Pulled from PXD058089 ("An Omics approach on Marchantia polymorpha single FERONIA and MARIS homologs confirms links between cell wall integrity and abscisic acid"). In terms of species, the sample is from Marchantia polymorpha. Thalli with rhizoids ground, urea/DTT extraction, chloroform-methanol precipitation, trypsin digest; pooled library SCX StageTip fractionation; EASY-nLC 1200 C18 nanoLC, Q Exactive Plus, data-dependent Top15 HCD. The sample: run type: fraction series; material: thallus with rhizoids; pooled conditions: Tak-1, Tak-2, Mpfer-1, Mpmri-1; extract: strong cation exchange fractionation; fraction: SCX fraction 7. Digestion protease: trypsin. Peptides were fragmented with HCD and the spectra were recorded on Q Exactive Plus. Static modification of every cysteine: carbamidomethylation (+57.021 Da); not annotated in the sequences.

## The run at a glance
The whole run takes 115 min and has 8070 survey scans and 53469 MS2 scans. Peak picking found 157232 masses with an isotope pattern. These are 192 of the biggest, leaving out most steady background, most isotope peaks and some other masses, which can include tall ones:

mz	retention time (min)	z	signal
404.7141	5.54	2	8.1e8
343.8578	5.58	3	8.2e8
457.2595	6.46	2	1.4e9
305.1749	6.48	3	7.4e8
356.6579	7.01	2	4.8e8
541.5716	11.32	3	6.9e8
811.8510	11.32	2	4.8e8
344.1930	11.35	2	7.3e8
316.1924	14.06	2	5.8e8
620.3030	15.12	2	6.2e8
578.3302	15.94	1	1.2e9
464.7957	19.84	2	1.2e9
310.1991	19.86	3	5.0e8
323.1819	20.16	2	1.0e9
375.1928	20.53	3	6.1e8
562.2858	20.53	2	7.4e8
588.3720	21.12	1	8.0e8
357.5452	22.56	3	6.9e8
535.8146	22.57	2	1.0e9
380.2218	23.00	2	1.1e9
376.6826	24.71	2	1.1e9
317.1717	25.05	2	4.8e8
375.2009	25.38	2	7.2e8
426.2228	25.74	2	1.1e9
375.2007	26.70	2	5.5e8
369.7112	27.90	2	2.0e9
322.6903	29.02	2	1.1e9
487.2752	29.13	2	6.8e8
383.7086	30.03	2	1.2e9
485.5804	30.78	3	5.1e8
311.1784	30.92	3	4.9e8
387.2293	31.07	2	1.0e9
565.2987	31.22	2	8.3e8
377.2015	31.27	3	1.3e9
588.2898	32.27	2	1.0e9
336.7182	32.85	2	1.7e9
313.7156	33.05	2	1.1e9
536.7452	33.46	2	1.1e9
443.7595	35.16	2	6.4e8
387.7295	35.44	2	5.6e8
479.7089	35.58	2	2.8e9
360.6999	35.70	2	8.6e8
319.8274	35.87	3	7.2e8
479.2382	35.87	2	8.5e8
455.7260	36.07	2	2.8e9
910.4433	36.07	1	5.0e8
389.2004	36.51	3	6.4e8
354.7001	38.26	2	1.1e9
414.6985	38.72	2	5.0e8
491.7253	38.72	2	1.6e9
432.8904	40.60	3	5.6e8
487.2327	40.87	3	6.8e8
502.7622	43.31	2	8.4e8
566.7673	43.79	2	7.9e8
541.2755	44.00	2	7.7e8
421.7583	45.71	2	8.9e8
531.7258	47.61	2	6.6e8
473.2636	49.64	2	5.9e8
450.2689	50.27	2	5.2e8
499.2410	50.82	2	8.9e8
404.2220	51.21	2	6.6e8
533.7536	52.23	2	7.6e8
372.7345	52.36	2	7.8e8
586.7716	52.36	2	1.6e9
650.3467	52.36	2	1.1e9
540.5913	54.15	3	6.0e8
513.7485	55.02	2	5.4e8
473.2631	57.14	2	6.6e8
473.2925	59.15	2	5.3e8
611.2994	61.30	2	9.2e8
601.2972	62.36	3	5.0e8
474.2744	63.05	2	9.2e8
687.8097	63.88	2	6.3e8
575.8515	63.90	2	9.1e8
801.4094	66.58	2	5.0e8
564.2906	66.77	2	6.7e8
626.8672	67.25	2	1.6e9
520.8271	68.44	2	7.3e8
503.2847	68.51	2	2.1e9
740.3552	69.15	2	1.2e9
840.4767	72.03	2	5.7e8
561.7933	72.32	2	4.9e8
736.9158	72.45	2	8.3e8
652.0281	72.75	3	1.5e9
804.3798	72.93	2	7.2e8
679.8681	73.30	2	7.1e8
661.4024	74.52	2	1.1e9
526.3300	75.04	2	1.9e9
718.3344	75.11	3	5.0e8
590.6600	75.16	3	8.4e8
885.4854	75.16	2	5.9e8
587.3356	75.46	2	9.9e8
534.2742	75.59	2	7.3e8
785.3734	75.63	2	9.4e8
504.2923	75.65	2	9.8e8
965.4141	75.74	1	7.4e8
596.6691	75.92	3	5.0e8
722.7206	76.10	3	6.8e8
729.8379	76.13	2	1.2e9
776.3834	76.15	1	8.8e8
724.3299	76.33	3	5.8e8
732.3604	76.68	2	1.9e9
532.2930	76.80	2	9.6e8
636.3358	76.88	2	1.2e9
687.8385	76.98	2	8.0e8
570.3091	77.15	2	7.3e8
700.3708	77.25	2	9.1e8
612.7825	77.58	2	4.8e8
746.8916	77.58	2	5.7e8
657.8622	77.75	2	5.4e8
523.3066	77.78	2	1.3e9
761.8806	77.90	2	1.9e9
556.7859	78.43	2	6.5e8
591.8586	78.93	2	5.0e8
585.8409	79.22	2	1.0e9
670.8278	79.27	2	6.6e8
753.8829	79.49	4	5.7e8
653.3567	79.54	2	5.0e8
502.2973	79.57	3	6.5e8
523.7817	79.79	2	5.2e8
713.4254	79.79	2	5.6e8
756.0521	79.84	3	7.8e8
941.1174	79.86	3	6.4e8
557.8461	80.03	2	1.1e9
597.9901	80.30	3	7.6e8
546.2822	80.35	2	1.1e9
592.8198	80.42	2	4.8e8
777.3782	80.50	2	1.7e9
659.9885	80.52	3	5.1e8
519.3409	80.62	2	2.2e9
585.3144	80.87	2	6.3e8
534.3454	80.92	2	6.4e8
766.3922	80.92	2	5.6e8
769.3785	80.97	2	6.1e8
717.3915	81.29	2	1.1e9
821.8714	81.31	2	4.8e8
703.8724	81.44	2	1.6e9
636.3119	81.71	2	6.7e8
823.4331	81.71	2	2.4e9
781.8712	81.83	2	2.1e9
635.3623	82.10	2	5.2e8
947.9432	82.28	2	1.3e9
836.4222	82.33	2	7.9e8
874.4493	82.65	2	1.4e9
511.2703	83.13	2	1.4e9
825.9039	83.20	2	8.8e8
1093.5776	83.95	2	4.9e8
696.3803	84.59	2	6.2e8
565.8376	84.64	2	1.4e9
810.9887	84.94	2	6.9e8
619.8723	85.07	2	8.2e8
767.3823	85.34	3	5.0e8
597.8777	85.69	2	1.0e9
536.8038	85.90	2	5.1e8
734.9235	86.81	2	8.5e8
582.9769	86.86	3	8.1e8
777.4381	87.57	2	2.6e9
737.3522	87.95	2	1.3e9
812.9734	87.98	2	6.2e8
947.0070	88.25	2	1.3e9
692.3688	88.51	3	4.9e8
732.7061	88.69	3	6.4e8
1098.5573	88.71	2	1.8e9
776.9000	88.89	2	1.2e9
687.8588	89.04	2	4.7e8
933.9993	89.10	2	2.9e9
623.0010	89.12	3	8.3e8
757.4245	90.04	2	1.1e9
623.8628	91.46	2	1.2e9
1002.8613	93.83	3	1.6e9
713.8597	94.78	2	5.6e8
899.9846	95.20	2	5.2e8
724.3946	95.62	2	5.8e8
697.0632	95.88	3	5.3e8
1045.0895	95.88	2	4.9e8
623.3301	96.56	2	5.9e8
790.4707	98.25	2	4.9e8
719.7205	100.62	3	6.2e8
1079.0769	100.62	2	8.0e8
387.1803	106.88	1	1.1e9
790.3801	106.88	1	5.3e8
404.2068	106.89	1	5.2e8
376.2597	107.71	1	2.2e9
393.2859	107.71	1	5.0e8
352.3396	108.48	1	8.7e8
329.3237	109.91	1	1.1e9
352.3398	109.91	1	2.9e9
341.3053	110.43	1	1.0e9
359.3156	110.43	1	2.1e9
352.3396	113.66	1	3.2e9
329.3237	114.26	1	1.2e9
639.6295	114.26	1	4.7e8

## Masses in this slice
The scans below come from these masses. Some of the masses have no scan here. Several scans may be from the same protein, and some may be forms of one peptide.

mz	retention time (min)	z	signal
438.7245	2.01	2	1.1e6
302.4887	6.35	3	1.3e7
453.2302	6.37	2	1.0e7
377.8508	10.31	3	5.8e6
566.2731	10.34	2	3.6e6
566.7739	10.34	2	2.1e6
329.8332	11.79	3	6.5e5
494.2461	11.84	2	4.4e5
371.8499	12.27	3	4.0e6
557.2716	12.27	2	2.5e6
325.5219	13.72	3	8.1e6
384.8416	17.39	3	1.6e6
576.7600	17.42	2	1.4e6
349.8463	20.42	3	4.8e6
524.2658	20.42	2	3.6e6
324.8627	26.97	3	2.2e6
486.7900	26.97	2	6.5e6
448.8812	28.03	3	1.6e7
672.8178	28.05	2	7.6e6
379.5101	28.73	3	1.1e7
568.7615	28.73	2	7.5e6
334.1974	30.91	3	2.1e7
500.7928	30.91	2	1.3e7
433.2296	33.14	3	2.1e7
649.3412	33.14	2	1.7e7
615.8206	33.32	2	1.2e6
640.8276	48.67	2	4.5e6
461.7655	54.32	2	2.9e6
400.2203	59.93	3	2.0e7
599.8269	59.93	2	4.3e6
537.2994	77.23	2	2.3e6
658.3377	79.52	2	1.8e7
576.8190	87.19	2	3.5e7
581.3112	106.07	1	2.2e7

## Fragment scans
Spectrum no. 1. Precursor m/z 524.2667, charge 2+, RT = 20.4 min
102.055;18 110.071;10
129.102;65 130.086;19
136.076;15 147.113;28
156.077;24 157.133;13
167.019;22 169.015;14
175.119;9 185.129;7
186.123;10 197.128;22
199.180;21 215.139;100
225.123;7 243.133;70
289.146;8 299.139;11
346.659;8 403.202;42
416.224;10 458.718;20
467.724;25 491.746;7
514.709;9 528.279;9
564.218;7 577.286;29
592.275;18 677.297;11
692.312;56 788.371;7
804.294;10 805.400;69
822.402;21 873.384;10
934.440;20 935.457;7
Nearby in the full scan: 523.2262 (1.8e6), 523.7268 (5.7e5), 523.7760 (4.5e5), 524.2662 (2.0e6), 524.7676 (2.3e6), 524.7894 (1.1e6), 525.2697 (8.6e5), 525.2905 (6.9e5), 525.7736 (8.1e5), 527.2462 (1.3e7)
Identified fragments: 147.113 y1 +K | 577.286 y4 +CNR | 289.146 y4(2+) | 692.312 y5 +D | 346.659 y5(2+) | 805.400 y6 +I | 403.202 y6(2+) | 934.440 y7 +E | 467.724 y7(2+) | 243.133 b2 +LE | 129.102 y1-H2O | 130.086 y1-NH3 | 788.371 y6-NH3 | 458.718 y7-H2O(2+) | 225.123 b2-H2O | 215.139 a2 | 102.055 immonium E
Top hit: LEIDCNRK (99%)
Protein: Uncharacterized protein (AXG93_3468s1000, A0A176WIN3)

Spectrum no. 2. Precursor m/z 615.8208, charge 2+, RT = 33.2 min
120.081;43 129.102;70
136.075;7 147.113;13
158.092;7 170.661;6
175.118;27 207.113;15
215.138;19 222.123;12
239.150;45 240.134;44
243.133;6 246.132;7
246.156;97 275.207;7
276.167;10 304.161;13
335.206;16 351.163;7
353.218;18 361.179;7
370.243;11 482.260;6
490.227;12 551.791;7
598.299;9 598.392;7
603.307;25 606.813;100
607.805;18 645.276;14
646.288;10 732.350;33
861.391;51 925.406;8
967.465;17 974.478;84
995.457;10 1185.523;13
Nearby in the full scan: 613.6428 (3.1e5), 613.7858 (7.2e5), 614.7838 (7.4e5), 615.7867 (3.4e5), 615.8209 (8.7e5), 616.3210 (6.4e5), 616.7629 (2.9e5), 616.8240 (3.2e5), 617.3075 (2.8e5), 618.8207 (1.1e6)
Identified fragments: 175.118 y1 +R | 246.156 y2 +A | 361.179 y3 +D | 490.227 y4 +E | 603.307 y5 +I | 732.350 y6 +E | 861.391 y7 +E | 974.478 y8 +L | 551.791 y9(2+) +K | 370.243 b3 +QKL | 158.092 y1-NH3 | 239.150 b2-H2O | 240.134 b2-NH3 | 353.218 b3-NH3 | 482.260 b4-NH3 | 967.465 b8-H2O | 606.813 parent-H2O(2+) | 215.138 int. LE-CO | 243.133 int. LE
Top hit: QKLEEIEDAR (99%)
Protein: Structural maintenance of chromosomes protein (AXG93_242s1310, A0A176VLV7)

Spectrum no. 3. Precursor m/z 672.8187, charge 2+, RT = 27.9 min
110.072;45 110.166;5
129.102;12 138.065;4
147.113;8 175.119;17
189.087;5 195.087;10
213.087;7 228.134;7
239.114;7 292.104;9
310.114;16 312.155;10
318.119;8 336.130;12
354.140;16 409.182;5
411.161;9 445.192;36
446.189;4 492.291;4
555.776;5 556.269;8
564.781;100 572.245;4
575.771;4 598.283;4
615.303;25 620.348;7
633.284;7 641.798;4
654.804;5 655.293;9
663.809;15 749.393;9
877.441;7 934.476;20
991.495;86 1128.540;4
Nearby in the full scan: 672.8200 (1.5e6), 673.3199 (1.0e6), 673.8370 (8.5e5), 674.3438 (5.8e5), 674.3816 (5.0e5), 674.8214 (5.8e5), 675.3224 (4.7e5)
Identified fragments: 175.119 y1 +R | 492.291 y4 +AFV | 620.348 y5 +Q | 749.393 y6 +E | 934.476 y8 +GQ | 991.495 y9 +G | 564.781 y10(2+) +H | 615.303 y11(2+) +T | 354.140 b3 +DTH | 411.161 b4 +G | 555.776 y10-H2O(2+) | 556.269 y10-NH3(2+) | 336.130 b3-H2O | 189.087 a2 | 663.809 parent-H2O(2+) | 195.087 int. HG | 239.114 int. TH | 110.072 immonium H
Top hit: DTHGGQEQAFVR (99%)
Protein: Cullin-1 (MARPO_0012s0104, A0A2R6XJA2)

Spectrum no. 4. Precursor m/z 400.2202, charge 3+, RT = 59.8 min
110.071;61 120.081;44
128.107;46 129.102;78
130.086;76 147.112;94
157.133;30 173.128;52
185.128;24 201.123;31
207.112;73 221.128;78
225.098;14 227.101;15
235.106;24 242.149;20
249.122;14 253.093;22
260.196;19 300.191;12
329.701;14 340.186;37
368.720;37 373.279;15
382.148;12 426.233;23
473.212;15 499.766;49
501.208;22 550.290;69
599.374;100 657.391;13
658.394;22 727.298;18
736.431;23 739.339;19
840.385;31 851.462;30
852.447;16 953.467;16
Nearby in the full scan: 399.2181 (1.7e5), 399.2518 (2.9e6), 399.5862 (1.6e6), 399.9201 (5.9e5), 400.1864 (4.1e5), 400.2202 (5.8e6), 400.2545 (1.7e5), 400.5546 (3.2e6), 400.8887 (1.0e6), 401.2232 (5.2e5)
Identified fragments: 147.112 y1 +K | 260.196 y2 +I | 373.279 y3 +L | 599.374 y5 +PE | 300.191 y5(2+) | 736.431 y6 +H | 368.720 y6(2+) | 851.462 y7 +D | 426.233 y7(2+) | 499.766 y8(2+) +F | 550.290 y9(2+) +T | 201.123 b2 +VT | 129.102 y1-H2O | 130.086 y1-NH3 | 173.128 a2 | 221.128 int. TF-CO | 225.098 int. DH-CO | 227.101 int. PE | 249.122 int. TF | 253.093 int. DH | 340.186 int. PEL | 501.208 int. TFDH | 110.071 immonium H | 120.081 immonium F
Top hit: VTFDHPELIK (99%)
Protein: Uncharacterized protein (AXG93_3468s1000, A0A176WIN3)

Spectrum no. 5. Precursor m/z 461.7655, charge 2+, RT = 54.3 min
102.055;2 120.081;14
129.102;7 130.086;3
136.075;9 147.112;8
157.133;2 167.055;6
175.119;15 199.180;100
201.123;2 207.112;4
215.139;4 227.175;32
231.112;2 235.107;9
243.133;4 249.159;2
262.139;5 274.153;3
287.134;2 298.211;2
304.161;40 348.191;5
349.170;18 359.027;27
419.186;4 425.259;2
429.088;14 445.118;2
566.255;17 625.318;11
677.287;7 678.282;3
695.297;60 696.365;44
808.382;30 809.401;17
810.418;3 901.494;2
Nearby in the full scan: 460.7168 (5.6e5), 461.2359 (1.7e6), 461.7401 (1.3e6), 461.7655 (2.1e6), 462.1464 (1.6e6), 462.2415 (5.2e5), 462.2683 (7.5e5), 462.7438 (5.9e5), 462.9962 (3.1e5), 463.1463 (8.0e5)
Identified fragments: 147.112 y1 +K | 262.139 y2 +D | 349.170 y3 +S | 625.318 y5 +YI | 227.175 b2 +LL | 298.211 b3 +A | 129.102 y1-H2O | 130.086 y1-NH3 | 304.161 y5-H2O(2+) | 199.180 a2 | 201.123 int. IS | 207.112 int. AY-CO | 235.107 int. AY | 348.191 int. LAY | 136.075 immonium Y
Top hit: LLAYISDK (85%); alternatively none of these (15%)
Protein: Cullin-1 (MARPO_0012s0104, A0A2R6XJA2)
Looks chimeric with: ILEFDER/2 at m/z 461.24, with 175.119 y1 | 419.186 y3 | 566.255 y4 | 695.297 y5 | 808.382 y6

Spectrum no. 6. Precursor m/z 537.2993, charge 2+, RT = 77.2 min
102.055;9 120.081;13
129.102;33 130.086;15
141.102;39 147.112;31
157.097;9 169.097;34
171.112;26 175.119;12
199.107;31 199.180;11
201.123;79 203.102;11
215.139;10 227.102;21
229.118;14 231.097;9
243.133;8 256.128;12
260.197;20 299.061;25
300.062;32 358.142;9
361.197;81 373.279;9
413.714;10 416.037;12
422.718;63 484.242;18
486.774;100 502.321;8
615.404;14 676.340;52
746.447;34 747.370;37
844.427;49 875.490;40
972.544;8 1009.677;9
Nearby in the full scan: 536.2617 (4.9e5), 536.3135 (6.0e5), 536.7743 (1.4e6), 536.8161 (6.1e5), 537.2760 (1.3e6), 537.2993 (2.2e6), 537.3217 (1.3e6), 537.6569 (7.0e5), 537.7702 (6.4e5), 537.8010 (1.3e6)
Identified fragments: 147.112 y1 +K | 260.197 y2 +L | 373.279 y3 +I | 502.321 y4 +E | 615.404 y5 +I | 746.447 y6 +M | 875.490 y7 +E | 972.544 y8 +P | 486.774 y8(2+) | 199.107 b2 +TP | 129.102 y1-H2O | 130.086 y1-NH3 | 171.112 a2 | 358.142 int. PEM | 102.055 immonium E
Top hit: TPEMIEILK (99%)
Protein: Uncharacterized protein (AXG93_3468s1000, A0A176WIN3)

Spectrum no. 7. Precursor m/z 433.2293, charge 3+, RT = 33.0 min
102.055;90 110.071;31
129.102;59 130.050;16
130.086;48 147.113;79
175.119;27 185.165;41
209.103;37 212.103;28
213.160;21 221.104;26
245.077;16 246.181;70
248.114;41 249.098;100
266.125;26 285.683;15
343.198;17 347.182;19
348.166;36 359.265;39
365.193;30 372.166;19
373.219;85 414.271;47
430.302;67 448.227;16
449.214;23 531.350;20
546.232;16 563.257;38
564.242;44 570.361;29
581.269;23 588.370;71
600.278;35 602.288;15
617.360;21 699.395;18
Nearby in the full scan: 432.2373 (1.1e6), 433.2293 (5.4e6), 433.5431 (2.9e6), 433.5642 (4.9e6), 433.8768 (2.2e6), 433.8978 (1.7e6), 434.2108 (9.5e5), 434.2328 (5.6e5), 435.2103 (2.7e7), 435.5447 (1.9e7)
Identified fragments: 147.113 y1 +K | 246.181 y2 +V | 359.265 y3 +L | 430.302 y4 +A | 531.350 y5 +T | 588.370 y6 +G | 266.125 b2 +QH | 365.193 b3 +V | 581.269 b5 +TD | 129.102 y1-H2O | 130.086 y1-NH3 | 570.361 y6-H2O | 285.683 y6-H2O(2+) | 248.114 b2-H2O | 249.098 b2-NH3 | 347.182 b3-H2O | 348.166 b3-NH3 | 448.227 b4-H2O | 449.214 b4-NH3 | 563.257 b5-H2O | 564.242 b5-NH3 | 185.165 int. LV-CO | 213.160 int. LV | 245.077 int. DE | 343.198 int. GTAL | 102.055 immonium E | 110.071 immonium H
Top hit: QHVTDEGTALVK (99%)
Protein: Cullin-1 (MARPO_0012s0104, A0A2R6XJA2)

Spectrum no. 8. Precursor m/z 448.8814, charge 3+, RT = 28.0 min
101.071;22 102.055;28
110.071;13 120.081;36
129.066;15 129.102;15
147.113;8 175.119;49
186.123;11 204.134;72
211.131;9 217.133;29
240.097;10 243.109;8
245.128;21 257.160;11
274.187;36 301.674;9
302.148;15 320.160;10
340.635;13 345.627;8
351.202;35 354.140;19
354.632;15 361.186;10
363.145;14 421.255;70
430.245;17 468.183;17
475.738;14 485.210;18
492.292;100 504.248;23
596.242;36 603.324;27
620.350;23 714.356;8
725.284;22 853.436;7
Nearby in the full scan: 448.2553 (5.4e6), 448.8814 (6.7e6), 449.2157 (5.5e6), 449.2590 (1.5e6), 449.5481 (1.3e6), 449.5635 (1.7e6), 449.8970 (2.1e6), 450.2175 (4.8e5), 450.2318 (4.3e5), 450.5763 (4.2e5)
Same neutral mass as scan 3, at another charge and at about the same time. Shared peaks include scan 3's b3, y1, y4 and y5.
Identified fragments: 175.119 y1 +R | 274.187 y2 +V | 421.255 y3 +F | 211.131 y3(2+) | 492.292 y4 +A | 620.350 y5 +Q | 354.140 b3 +DTH | 468.183 b5 +GG | 596.242 b6 +Q | 725.284 b7 +E | 363.145 b7(2+) | 257.160 y2-NH3 | 603.324 y5-NH3 | 354.632 b7-NH3(2+) | 243.109 int. GGQ | 101.071 immonium Q | 102.055 immonium E | 110.071 immonium H | 120.081 immonium F
Top hit: DTHGGQEQAFVR (99%)
Protein: Cullin-1 (MARPO_0012s0104, A0A2R6XJA2)

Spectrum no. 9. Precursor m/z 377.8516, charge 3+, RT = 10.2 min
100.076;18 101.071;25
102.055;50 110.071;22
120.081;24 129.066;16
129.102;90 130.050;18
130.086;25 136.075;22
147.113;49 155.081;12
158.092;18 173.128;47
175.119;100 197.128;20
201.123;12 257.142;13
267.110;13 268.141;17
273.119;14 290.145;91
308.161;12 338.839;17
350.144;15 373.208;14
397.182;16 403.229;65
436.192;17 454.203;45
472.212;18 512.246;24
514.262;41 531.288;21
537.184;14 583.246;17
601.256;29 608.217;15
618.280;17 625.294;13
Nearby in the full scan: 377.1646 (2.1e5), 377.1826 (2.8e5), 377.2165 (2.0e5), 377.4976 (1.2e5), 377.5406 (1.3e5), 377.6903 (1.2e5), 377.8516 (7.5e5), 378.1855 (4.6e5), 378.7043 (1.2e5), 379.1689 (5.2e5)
Identified fragments: 175.119 y1 +R | 290.145 y2 +D | 403.229 y3 +I | 531.288 y4 +Q | 472.212 b4 | 601.256 b5 +E | 158.092 y1-NH3 | 273.119 y2-NH3 | 514.262 y4-NH3 | 257.142 y4-H2O(2+) | 268.141 b2-H2O | 397.182 b3-H2O | 454.203 b4-H2O | 583.246 b5-H2O | 102.055 a1 | 101.071 immonium Q
Top hit: EREGEQIDR (99%)
Protein: Cullin-1 (MARPO_0012s0104, A0A2R6XJA2)

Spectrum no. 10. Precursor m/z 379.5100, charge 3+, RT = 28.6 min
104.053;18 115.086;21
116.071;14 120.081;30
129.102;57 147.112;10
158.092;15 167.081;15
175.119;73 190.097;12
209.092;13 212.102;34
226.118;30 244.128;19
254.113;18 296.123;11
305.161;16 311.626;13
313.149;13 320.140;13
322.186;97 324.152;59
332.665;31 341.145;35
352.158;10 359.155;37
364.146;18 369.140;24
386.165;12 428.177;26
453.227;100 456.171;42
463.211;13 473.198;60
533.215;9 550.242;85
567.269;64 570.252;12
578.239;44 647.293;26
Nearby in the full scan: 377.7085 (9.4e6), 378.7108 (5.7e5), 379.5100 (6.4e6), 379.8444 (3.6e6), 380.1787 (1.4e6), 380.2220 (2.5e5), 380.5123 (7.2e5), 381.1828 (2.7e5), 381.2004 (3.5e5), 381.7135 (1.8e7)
Identified fragments: 175.119 y1 +R | 322.186 y2 +F | 453.227 y3 +M | 567.269 y4 +N | 332.665 y5(2+) +P | 244.128 b2 +DK | 359.155 b3 +D | 473.198 b4 +N | 570.252 b5 +P | 158.092 y1-NH3 | 305.161 y2-NH3 | 550.242 y4-NH3 | 647.293 y5-NH3 | 324.152 y5-NH3(2+) | 226.118 b2-H2O | 341.145 b3-H2O | 456.171 b4-NH3 | 212.102 int. NP | 104.053 immonium M | 120.081 immonium F
Top hit: DKDNPNMFR (99%)
Protein: Cullin-1 (MARPO_0012s0104, A0A2R6XJA2)

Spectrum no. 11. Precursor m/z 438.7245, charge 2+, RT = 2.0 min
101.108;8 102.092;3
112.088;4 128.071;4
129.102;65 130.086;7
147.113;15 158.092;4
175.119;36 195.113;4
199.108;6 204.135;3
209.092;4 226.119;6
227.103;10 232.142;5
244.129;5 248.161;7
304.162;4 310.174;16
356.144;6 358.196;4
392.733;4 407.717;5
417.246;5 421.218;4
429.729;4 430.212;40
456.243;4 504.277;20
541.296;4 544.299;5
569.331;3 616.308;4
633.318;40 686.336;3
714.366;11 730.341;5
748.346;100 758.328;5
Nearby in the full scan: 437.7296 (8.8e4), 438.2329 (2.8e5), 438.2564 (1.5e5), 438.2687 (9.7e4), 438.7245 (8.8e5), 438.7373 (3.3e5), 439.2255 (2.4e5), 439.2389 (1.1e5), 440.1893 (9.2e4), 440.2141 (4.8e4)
Identified fragments: 175.119 y1 +R | 304.162 y2 +E | 417.246 y3 +I | 504.277 y4 +S | 633.318 y5 +E | 748.346 y6 +D | 244.129 b2 +KD | 158.092 y1-NH3 | 730.341 y6-H2O | 226.119 b2-H2O | 227.103 b2-NH3 | 356.144 b3-NH3 | 101.108 a1 | 430.212 parent-NH3(2+) | 112.088 immonium R-NH3
Top hit: KDESIER (99%)
Protein: Structural maintenance of chromosomes protein (AXG93_242s1310, A0A176VLV7)

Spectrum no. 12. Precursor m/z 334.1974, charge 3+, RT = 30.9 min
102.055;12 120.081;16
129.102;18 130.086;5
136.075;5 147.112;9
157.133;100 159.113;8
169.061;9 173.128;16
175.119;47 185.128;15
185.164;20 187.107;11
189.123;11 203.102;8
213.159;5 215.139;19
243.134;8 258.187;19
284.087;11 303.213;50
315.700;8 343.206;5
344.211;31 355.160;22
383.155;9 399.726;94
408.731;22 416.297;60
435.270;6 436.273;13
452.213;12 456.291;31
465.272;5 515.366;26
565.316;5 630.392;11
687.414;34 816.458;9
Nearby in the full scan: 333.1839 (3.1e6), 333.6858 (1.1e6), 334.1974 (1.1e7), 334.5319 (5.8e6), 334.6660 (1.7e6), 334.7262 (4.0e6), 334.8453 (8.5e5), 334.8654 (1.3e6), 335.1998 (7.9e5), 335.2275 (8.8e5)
Identified fragments: 175.119 y1 +R | 303.213 y2 +K | 416.297 y3 +I | 515.366 y4 +V | 258.187 y4(2+) | 630.392 y5 +D | 315.700 y5(2+) | 687.414 y6 +G | 344.211 y6(2+) | 816.458 y7 +E | 408.731 y7(2+) | 465.272 y8(2+) +L | 185.128 b2 +AL | 399.726 y7-H2O(2+) | 157.133 a2 | 185.164 int. VI-CO | 213.159 int. VI | 215.139 int. LE-CO | 243.134 int. LE | 102.055 immonium E
Top hit: ALEGDVIKR (99%)
Protein: Uncharacterized protein (AXG93_3468s1000, A0A176WIN3)

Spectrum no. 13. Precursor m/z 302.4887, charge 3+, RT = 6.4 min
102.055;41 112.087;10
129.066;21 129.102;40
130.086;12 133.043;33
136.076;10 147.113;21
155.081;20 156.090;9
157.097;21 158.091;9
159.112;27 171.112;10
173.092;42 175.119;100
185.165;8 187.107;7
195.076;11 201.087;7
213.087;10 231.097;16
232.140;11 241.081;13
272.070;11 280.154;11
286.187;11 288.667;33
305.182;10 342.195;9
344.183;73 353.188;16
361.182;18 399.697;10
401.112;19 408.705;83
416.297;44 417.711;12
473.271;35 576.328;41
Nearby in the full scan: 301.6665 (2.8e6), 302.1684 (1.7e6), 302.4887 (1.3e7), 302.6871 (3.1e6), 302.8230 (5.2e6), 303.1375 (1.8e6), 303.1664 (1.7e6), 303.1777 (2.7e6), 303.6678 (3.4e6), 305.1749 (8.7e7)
Identified fragments: 175.119 y1 +R | 416.297 y3 +LK | 576.328 y4 +C | 288.667 y4(2+) | 353.188 y5(2+) +E | 417.711 y6(2+) +E | 201.087 b2 +AE | 158.091 y1-NH3 | 286.187 y2-NH3 | 280.154 y4-NH3(2+) | 344.183 y5-H2O(2+) | 408.705 y6-H2O(2+) | 173.092 a2 | 102.055 immonium E | 112.087 immonium R-NH3 | 133.043 immonium C(cam)
Top hit: AEECLKR (98%)
Protein: Cullin-1 (MARPO_0012s0104, A0A2R6XJA2)

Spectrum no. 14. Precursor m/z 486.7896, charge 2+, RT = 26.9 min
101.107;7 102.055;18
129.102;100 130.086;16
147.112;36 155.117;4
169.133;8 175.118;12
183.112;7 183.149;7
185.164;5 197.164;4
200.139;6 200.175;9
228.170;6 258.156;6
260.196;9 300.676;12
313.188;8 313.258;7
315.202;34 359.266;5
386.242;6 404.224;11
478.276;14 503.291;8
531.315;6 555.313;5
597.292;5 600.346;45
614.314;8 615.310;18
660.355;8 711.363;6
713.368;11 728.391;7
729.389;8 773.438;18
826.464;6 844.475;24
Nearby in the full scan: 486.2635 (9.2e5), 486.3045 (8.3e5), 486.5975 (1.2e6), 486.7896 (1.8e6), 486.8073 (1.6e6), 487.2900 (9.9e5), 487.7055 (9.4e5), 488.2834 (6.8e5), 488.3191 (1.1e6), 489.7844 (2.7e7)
Identified fragments: 147.112 y1 +K | 260.196 y2 +I | 359.266 y3 +V | 531.315 y5 +GD | 660.355 y6 +E | 773.438 y7 +L | 844.475 y8 +A | 200.139 b2 +KA | 614.314 b6 | 826.464 b8 +VI | 129.102 y1-H2O | 130.086 y1-NH3 | 183.112 b2-NH3 | 597.292 b6-NH3 | 101.107 a1 | 478.276 parent-NH3(2+) | 102.055 immonium E
Top hit: KALEGDVIK (99%)
Protein: Uncharacterized protein (AXG93_3468s1000, A0A176WIN3)
Looks chimeric with: KAAQSEIEPVQTR/3 at m/z 486.26, with 175.118 y1 | 404.224 y3 | 503.291 y4 | 600.346 y5 | 615.310 b6 | 728.391 b7 | 729.389 y6

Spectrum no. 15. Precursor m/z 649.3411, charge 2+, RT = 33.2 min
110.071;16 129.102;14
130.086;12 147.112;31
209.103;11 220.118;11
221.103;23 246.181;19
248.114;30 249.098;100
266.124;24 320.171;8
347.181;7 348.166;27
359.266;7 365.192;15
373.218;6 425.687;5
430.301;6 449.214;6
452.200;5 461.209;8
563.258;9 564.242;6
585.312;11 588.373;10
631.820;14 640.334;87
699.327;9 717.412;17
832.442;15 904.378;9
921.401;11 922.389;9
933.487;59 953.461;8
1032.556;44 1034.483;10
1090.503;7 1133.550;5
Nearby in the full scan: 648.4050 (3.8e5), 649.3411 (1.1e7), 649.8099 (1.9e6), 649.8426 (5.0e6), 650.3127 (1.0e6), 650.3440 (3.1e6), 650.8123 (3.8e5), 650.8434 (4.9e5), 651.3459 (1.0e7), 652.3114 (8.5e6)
The same neutral mass as scan 7, at another charge and at about the same time. Recurring here: scan 7's b2, b3, y1, y2, y3, y4 and y6.
Identified fragments: 147.112 y1 +K | 246.181 y2 +V | 359.266 y3 +L | 430.301 y4 +A | 588.373 y6 +GT | 717.412 y7 +E | 832.442 y8 +D | 933.487 y9 +T | 1032.556 y10 +V | 585.312 y11(2+) +H | 266.124 b2 +QH | 365.192 b3 +V | 129.102 y1-H2O | 130.086 y1-NH3 | 248.114 b2-H2O | 249.098 b2-NH3 | 347.181 b3-H2O | 348.166 b3-NH3 | 449.214 b4-NH3 | 563.258 b5-H2O | 564.242 b5-NH3 | 425.687 b8-H2O(2+) | 921.401 b9-H2O | 922.389 b9-NH3 | 461.209 b9-H2O(2+) | 1034.483 b10-H2O | 1133.550 b11-H2O | 640.334 parent-H2O(2+) | 110.071 immonium H
Top hit: QHVTDEGTALVK (99%)
Protein: Cullin-1 (MARPO_0012s0104, A0A2R6XJA2)

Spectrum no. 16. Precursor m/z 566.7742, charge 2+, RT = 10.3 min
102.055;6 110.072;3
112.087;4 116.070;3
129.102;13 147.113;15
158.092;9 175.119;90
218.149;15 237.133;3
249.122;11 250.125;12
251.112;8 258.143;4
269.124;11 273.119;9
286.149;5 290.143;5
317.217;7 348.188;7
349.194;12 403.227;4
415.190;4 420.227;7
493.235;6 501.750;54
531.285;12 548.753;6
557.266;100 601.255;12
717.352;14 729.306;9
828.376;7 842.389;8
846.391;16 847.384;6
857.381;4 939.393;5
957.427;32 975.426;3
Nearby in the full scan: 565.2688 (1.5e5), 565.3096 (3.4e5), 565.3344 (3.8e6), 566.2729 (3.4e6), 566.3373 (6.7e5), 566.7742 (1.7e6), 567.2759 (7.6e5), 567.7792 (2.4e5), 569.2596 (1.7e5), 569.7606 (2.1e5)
Identified fragments: 175.119 y1 +R | 290.143 y2 +D | 403.227 y3 +I | 531.285 y4 +Q | 717.352 y6 +GE | 846.391 y7 +E | 501.750 y8(2+) +R | 286.149 b2 +ER | 415.190 b3 +E | 601.255 b5 +GE | 729.306 b6 +Q | 842.389 b7 +I | 957.427 b8 +D | 158.092 y1-NH3 | 273.119 y2-NH3 | 828.376 y7-H2O | 493.235 y8-NH3(2+) | 269.124 b2-NH3 | 939.393 b8-H2O | 102.055 a1 | 557.266 parent-H2O(2+) | 112.087 immonium R-NH3
Top hit: EREGEQIDR picked at isotope +1 (99%)
Protein: Cullin-1 (MARPO_0012s0104, A0A2R6XJA2)

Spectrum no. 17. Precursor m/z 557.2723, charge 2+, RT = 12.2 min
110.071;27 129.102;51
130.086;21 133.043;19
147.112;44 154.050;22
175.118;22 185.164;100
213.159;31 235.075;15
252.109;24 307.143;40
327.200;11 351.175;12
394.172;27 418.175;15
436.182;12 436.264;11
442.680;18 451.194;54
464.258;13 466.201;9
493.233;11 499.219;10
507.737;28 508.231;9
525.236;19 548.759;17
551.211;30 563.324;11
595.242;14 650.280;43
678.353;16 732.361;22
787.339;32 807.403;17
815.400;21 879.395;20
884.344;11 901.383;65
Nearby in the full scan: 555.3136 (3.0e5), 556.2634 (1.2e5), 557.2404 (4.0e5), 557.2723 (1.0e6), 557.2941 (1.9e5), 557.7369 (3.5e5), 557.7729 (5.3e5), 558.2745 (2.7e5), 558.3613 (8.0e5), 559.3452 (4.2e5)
Identified fragments: 147.112 y1 +K | 307.143 y2 +C | 436.182 y3 +E | 551.211 y4 +D | 650.280 y5 +V | 787.339 y6 +H | 394.172 y6(2+) | 901.383 y7 +N | 451.194 y7(2+) | 507.737 y8(2+) +I | 213.159 b2 +VI | 327.200 b3 +N | 464.258 b4 +H | 563.324 b5 +V | 678.353 b6 +D | 807.403 b7 +E | 129.102 y1-H2O | 130.086 y1-NH3 | 418.175 y3-H2O | 884.344 y7-NH3 | 442.680 y7-NH3(2+) | 499.219 y8-NH3(2+) | 185.164 a2 | 436.264 a4 | 548.759 parent-NH3(2+) | 252.109 int. NH | 351.175 int. NHV | 466.201 int. NHVD | 110.071 immonium H | 133.043 immonium C(cam)
Top hit: VINHVDECK (99%)
Protein: Saposin B-type domain-containing protein (Mp_1g07360, A0AAF6AMJ0)

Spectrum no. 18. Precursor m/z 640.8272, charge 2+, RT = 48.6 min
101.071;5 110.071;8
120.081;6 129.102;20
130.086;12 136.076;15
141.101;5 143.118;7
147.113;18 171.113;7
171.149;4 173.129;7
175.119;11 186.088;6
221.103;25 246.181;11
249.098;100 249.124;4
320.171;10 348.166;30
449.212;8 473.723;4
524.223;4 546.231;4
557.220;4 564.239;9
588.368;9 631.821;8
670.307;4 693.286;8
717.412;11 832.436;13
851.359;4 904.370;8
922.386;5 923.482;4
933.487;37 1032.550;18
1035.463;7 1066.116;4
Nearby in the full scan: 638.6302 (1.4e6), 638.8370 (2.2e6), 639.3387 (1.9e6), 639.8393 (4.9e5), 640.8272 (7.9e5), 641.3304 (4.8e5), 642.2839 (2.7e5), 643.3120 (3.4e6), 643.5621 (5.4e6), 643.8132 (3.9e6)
Compared with scan 7, the neutral mass is about 17.03 Da lighter. Shared peaks include that scan's y1, y2 and y6. Shifted by that mass: scan 7's b2 to 249.098, b3 to 348.166, b5 to 564.239.
Identified fragments: 147.113 y1 +K | 246.181 y2 +V | 588.368 y6 | 717.412 y7 +E | 832.436 y8 +D | 933.487 y9 +T | 1032.550 y10 +V | 249.098 b2 +(pyro)-QH | 348.166 b3 +V | 449.212 b4 +T | 564.239 b5 +D | 693.286 b6 +E | 851.359 b8 +GT | 922.386 b9 +A | 1035.463 b10 +L | 129.102 y1-H2O | 130.086 y1-NH3 | 546.231 b5-H2O | 904.370 b9-H2O | 221.103 a2 | 320.171 a3 | 631.821 parent-H2O(2+) | 101.071 immonium Q | 110.071 immonium H
Top hit: (pyro)-QHVTDEGTALVK (99%)
Protein: Cullin-1 (MARPO_0012s0104, A0A2R6XJA2)

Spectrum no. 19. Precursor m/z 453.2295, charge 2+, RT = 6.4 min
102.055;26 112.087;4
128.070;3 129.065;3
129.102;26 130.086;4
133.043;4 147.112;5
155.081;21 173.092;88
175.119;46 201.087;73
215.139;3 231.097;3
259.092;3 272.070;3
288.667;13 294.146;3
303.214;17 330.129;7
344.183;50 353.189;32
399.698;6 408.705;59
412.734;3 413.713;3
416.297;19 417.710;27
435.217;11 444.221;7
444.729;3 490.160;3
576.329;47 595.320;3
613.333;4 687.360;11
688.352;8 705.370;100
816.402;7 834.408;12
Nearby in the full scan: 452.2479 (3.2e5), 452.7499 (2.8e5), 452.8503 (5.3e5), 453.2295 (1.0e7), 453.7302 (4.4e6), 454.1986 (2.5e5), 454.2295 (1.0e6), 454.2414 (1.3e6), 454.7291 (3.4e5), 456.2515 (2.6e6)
Same neutral mass as scan 13, at another charge and at about the same time. Shared peaks include scan 13's b2, y1, y3, y4, y4(2+), y5(2+) and y6(2+).
Identified fragments: 175.119 y1 +R | 303.214 y2 +K | 416.297 y3 +L | 576.329 y4 +C | 288.667 y4(2+) | 705.370 y5 +E | 353.189 y5(2+) | 834.408 y6 +E | 417.710 y6(2+) | 201.087 b2 +AE | 330.129 b3 +E | 490.160 b4 +C | 687.360 y5-H2O | 344.183 y5-H2O(2+) | 816.402 y6-H2O | 408.705 y6-H2O(2+) | 173.092 a2 | 444.221 parent-H2O(2+) | 231.097 int. EE-CO | 259.092 int. EE | 102.055 immonium E | 112.087 immonium R-NH3 | 133.043 immonium C(cam)
Top hit: AEECLKR (99%)
Protein: Cullin-1 (MARPO_0012s0104, A0A2R6XJA2)

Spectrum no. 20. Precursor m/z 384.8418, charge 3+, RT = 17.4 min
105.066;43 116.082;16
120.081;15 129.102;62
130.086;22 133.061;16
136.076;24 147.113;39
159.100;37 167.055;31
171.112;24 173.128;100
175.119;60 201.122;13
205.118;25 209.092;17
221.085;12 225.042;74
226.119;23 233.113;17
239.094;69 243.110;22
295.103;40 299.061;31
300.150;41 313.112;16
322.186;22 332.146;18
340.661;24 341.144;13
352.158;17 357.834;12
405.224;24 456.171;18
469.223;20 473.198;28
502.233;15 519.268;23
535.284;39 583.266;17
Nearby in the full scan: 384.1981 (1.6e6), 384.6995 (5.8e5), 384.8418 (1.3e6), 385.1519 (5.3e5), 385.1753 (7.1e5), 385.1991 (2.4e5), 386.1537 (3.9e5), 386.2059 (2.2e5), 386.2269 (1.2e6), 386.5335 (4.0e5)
Against scan 10, the neutral mass is about 16.00 Da heavier. Recurring here: that scan's b4, y1 and y2. Moved by the same mass, divided by the ion's charge: scan 10's y3 to 469.223, y4 to 583.266, y5(2+) to 340.661.
Identified fragments: 175.119 y1 +R | 322.186 y2 +F | 469.223 y3 +M(ox) | 583.266 y4 +N | 340.661 y5(2+) +P | 473.198 b4 | 405.224 y3-CH4SO | 519.268 y4-CH4SO | 332.146 y5-NH3(2+) | 226.119 b2-H2O | 341.144 b3-H2O | 456.171 b4-NH3 | 120.081 immonium F
Top hit: DKDNPNM(ox)FR (99%)
Protein: Cullin-1 (MARPO_0012s0104, A0A2R6XJA2)

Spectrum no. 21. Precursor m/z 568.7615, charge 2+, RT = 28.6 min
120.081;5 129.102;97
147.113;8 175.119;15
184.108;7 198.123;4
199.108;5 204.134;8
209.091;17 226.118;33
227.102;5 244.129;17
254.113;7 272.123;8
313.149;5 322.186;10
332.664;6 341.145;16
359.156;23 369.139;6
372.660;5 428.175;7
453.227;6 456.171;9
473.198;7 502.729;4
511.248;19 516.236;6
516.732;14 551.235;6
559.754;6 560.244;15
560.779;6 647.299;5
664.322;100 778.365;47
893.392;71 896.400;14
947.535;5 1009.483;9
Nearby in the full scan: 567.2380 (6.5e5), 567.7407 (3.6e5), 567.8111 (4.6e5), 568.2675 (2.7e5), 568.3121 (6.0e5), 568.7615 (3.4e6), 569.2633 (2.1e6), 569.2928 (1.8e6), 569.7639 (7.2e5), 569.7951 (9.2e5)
Same neutral mass as scan 10, at another charge and at about the same time. Recurring here: that scan's b2, b3, b4, y1, y2, y3 and y5(2+).
Identified fragments: 175.119 y1 +R | 322.186 y2 +F | 453.227 y3 +M | 664.322 y5 +PN | 332.664 y5(2+) | 778.365 y6 +N | 893.392 y7 +D | 511.248 y8(2+) +K | 244.129 b2 +DK | 359.156 b3 +D | 473.198 b4 +N | 647.299 y5-NH3 | 502.729 y8-NH3(2+) | 226.118 b2-H2O | 227.102 b2-NH3 | 341.145 b3-H2O | 456.171 b4-NH3 | 559.754 parent-H2O(2+) | 560.244 parent-NH3(2+) | 120.081 immonium F
Top hit: DKDNPNMFR (99%)
Protein: Cullin-1 (MARPO_0012s0104, A0A2R6XJA2)

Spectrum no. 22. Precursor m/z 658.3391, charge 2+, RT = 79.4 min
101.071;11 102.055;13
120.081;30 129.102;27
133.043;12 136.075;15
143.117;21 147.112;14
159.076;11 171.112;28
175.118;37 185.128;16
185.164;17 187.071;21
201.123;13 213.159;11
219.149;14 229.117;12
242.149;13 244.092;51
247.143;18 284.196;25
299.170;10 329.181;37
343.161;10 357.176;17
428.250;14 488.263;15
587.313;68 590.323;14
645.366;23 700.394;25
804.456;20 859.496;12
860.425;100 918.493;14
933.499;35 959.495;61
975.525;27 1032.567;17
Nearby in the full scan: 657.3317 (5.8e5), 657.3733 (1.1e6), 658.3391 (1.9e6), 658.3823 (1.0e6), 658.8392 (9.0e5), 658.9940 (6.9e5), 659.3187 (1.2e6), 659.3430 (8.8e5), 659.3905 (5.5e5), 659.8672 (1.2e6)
Identified fragments: 175.118 y1 +R | 587.313 y5 | 700.394 y6 +L | 860.425 y7 +C | 959.495 y8 +V | 187.071 b2 +GE | 244.092 b3 +G | 357.176 b4 +L | 159.076 a2 | 329.181 a4 | 185.164 int. LV-CO | 201.123 int. SL | 213.159 int. LV | 229.117 int. LD | 102.055 immonium E | 133.043 immonium C(cam)
Top hit: GEGLVCLPSLDR (99%)
Protein: Uncharacterized protein (AXG93_3468s1000, A0A176WIN3)
Looks chimeric with: VALVETLSSQIR/2 at m/z 658.38, with 171.112 b2 | 284.196 b3 | 590.323 y5 | 804.456 y7 | 933.499 y8 | 1032.567 y9

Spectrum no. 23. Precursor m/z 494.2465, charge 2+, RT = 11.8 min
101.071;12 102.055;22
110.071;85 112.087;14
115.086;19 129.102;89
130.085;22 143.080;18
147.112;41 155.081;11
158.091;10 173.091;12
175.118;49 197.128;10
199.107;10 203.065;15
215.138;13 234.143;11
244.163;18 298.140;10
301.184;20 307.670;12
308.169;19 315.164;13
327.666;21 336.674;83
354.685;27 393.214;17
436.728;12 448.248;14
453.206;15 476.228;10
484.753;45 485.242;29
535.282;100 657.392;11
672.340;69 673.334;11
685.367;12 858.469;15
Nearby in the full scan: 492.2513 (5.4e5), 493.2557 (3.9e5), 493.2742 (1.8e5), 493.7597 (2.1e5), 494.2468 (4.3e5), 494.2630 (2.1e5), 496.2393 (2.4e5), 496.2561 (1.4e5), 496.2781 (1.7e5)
Identified fragments: 175.118 y1 +R | 448.248 y4 +VSS | 535.282 y5 +S | 672.340 y6 +H | 336.674 y6(2+) | 393.214 y7(2+) +I | 436.728 y8(2+) +S | 203.065 b2 +DS | 453.206 b4 +IH | 158.091 y1-NH3 | 327.666 y6-H2O(2+) | 298.140 b3-H2O | 485.242 parent-H2O(2+) | 110.071 immonium H | 112.087 immonium R-NH3
Top hit: DSIHSVSSR (95%)
Protein: TORTIFOLIA1/SINE1-2 N-terminal domain-containing protein (Mp_1g19470, A0AAF6ARW8)

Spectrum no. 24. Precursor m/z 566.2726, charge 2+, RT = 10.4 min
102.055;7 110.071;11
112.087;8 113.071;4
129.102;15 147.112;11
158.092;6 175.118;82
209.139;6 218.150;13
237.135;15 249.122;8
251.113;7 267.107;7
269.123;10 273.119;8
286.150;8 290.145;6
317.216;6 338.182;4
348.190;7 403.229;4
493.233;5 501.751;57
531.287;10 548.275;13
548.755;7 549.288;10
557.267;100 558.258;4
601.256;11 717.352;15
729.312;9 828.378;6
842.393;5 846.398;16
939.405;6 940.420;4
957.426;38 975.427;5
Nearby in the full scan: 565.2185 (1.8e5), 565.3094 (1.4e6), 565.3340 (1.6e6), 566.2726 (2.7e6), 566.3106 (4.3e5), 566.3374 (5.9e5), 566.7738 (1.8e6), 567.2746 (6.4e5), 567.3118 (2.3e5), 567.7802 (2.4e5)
Same neutral mass as scan 9, in a different charge state and at about the same time. The peaks in common include that scan's b5, y1, y2, y3 and y4.
Identified fragments: 175.118 y1 +R | 290.145 y2 +D | 403.229 y3 +I | 531.287 y4 +Q | 717.352 y6 +GE | 846.398 y7 +E | 501.751 y8(2+) +R | 286.150 b2 +ER | 601.256 b5 +EGE | 729.312 b6 +Q | 842.393 b7 +I | 957.426 b8 +D | 158.092 y1-NH3 | 273.119 y2-NH3 | 828.378 y7-H2O | 493.233 y8-NH3(2+) | 269.123 b2-NH3 | 102.055 a1 | 557.267 parent-H2O(2+) | 112.087 immonium R-NH3
Top hit: EREGEQIDR (99%)
Protein: Cullin-1 (MARPO_0012s0104, A0A2R6XJA2)

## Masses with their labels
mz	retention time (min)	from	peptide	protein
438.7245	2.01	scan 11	KDESIER	Structural maintenance of chromosomes protein (A0A176VLV7)
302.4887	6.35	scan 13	AEECLKR	Cullin-1 (A0A2R6XJA2)
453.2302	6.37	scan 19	AEECLKR	Cullin-1 (A0A2R6XJA2)
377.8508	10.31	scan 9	EREGEQIDR	Cullin-1 (A0A2R6XJA2)
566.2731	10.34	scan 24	EREGEQIDR	Cullin-1 (A0A2R6XJA2)
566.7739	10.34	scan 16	EREGEQIDR picked at isotope +1	Cullin-1 (A0A2R6XJA2)
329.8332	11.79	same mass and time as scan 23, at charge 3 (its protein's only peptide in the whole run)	DSIHSVSSR	TORTIFOLIA1/SINE1-2 N-terminal domain-containing protein (A0AAF6ARW8) (rests on one peptide)
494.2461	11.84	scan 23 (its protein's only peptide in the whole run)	DSIHSVSSR	TORTIFOLIA1/SINE1-2 N-terminal domain-containing protein (A0AAF6ARW8) (rests on one peptide)
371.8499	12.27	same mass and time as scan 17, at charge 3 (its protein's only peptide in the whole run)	VINHVDECK	Saposin B-type domain-containing protein (A0AAF6AMJ0) (rests on one peptide)
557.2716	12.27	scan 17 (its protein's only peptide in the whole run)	VINHVDECK	Saposin B-type domain-containing protein (A0AAF6AMJ0) (rests on one peptide)
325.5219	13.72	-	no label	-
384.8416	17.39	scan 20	DKDNPNM(ox)FR	Cullin-1 (A0A2R6XJA2)
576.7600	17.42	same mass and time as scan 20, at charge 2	DKDNPNM(ox)FR	Cullin-1 (A0A2R6XJA2)
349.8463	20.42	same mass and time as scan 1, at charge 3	LEIDCNRK	Uncharacterized protein (A0A176WIN3)
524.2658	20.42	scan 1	LEIDCNRK	Uncharacterized protein (A0A176WIN3)
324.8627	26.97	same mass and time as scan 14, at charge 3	KALEGDVIK	Uncharacterized protein (A0A176WIN3)
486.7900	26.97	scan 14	KALEGDVIK	Uncharacterized protein (A0A176WIN3)
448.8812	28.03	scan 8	DTHGGQEQAFVR	Cullin-1 (A0A2R6XJA2)
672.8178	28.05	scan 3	DTHGGQEQAFVR	Cullin-1 (A0A2R6XJA2)
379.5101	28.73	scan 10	DKDNPNMFR	Cullin-1 (A0A2R6XJA2)
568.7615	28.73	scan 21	DKDNPNMFR	Cullin-1 (A0A2R6XJA2)
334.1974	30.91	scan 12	ALEGDVIKR	Uncharacterized protein (A0A176WIN3)
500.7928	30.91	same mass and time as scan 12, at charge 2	ALEGDVIKR	Uncharacterized protein (A0A176WIN3)
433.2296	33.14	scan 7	QHVTDEGTALVK	Cullin-1 (A0A2R6XJA2)
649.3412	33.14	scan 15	QHVTDEGTALVK	Cullin-1 (A0A2R6XJA2)
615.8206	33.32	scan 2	QKLEEIEDAR	Structural maintenance of chromosomes protein (A0A176VLV7)
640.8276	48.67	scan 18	(pyro)-QHVTDEGTALVK	Cullin-1 (A0A2R6XJA2)
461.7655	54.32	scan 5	LLAYISDK	Cullin-1 (A0A2R6XJA2)
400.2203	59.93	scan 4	VTFDHPELIK	Uncharacterized protein (A0A176WIN3)
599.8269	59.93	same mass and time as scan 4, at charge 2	VTFDHPELIK	Uncharacterized protein (A0A176WIN3)
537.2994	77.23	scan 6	TPEMIEILK	Uncharacterized protein (A0A176WIN3)
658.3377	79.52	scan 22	GEGLVCLPSLDR	Uncharacterized protein (A0A176WIN3)
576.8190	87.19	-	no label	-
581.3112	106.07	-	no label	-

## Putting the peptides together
- Scans 1, 4, 6, 12, 14 and 22: 6 peptides of Uncharacterized protein (AXG93_3468s1000, A0A176WIN3). These scans cover residues 98-105, 191-202, 213-222, 259-267 and 269-278 of its 472 residues.
- Scans 2 and 11: 2 peptides of Structural maintenance of chromosomes protein (AXG93_242s1310, A0A176VLV7). These scans cover residues 237-246 and 999-1005 of its 1189 residues.
- Scans 3, 5, 7, 8, 9, 10, 13, 15, 16, 18, 19, 20, 21 and 24: 6 peptides of Cullin-1 (MARPO_0012s0104, A0A2R6XJA2). These scans cover residues 163-171, 228-234, 310-321, 336-347, 426-433 and 734-742 of its 745 residues.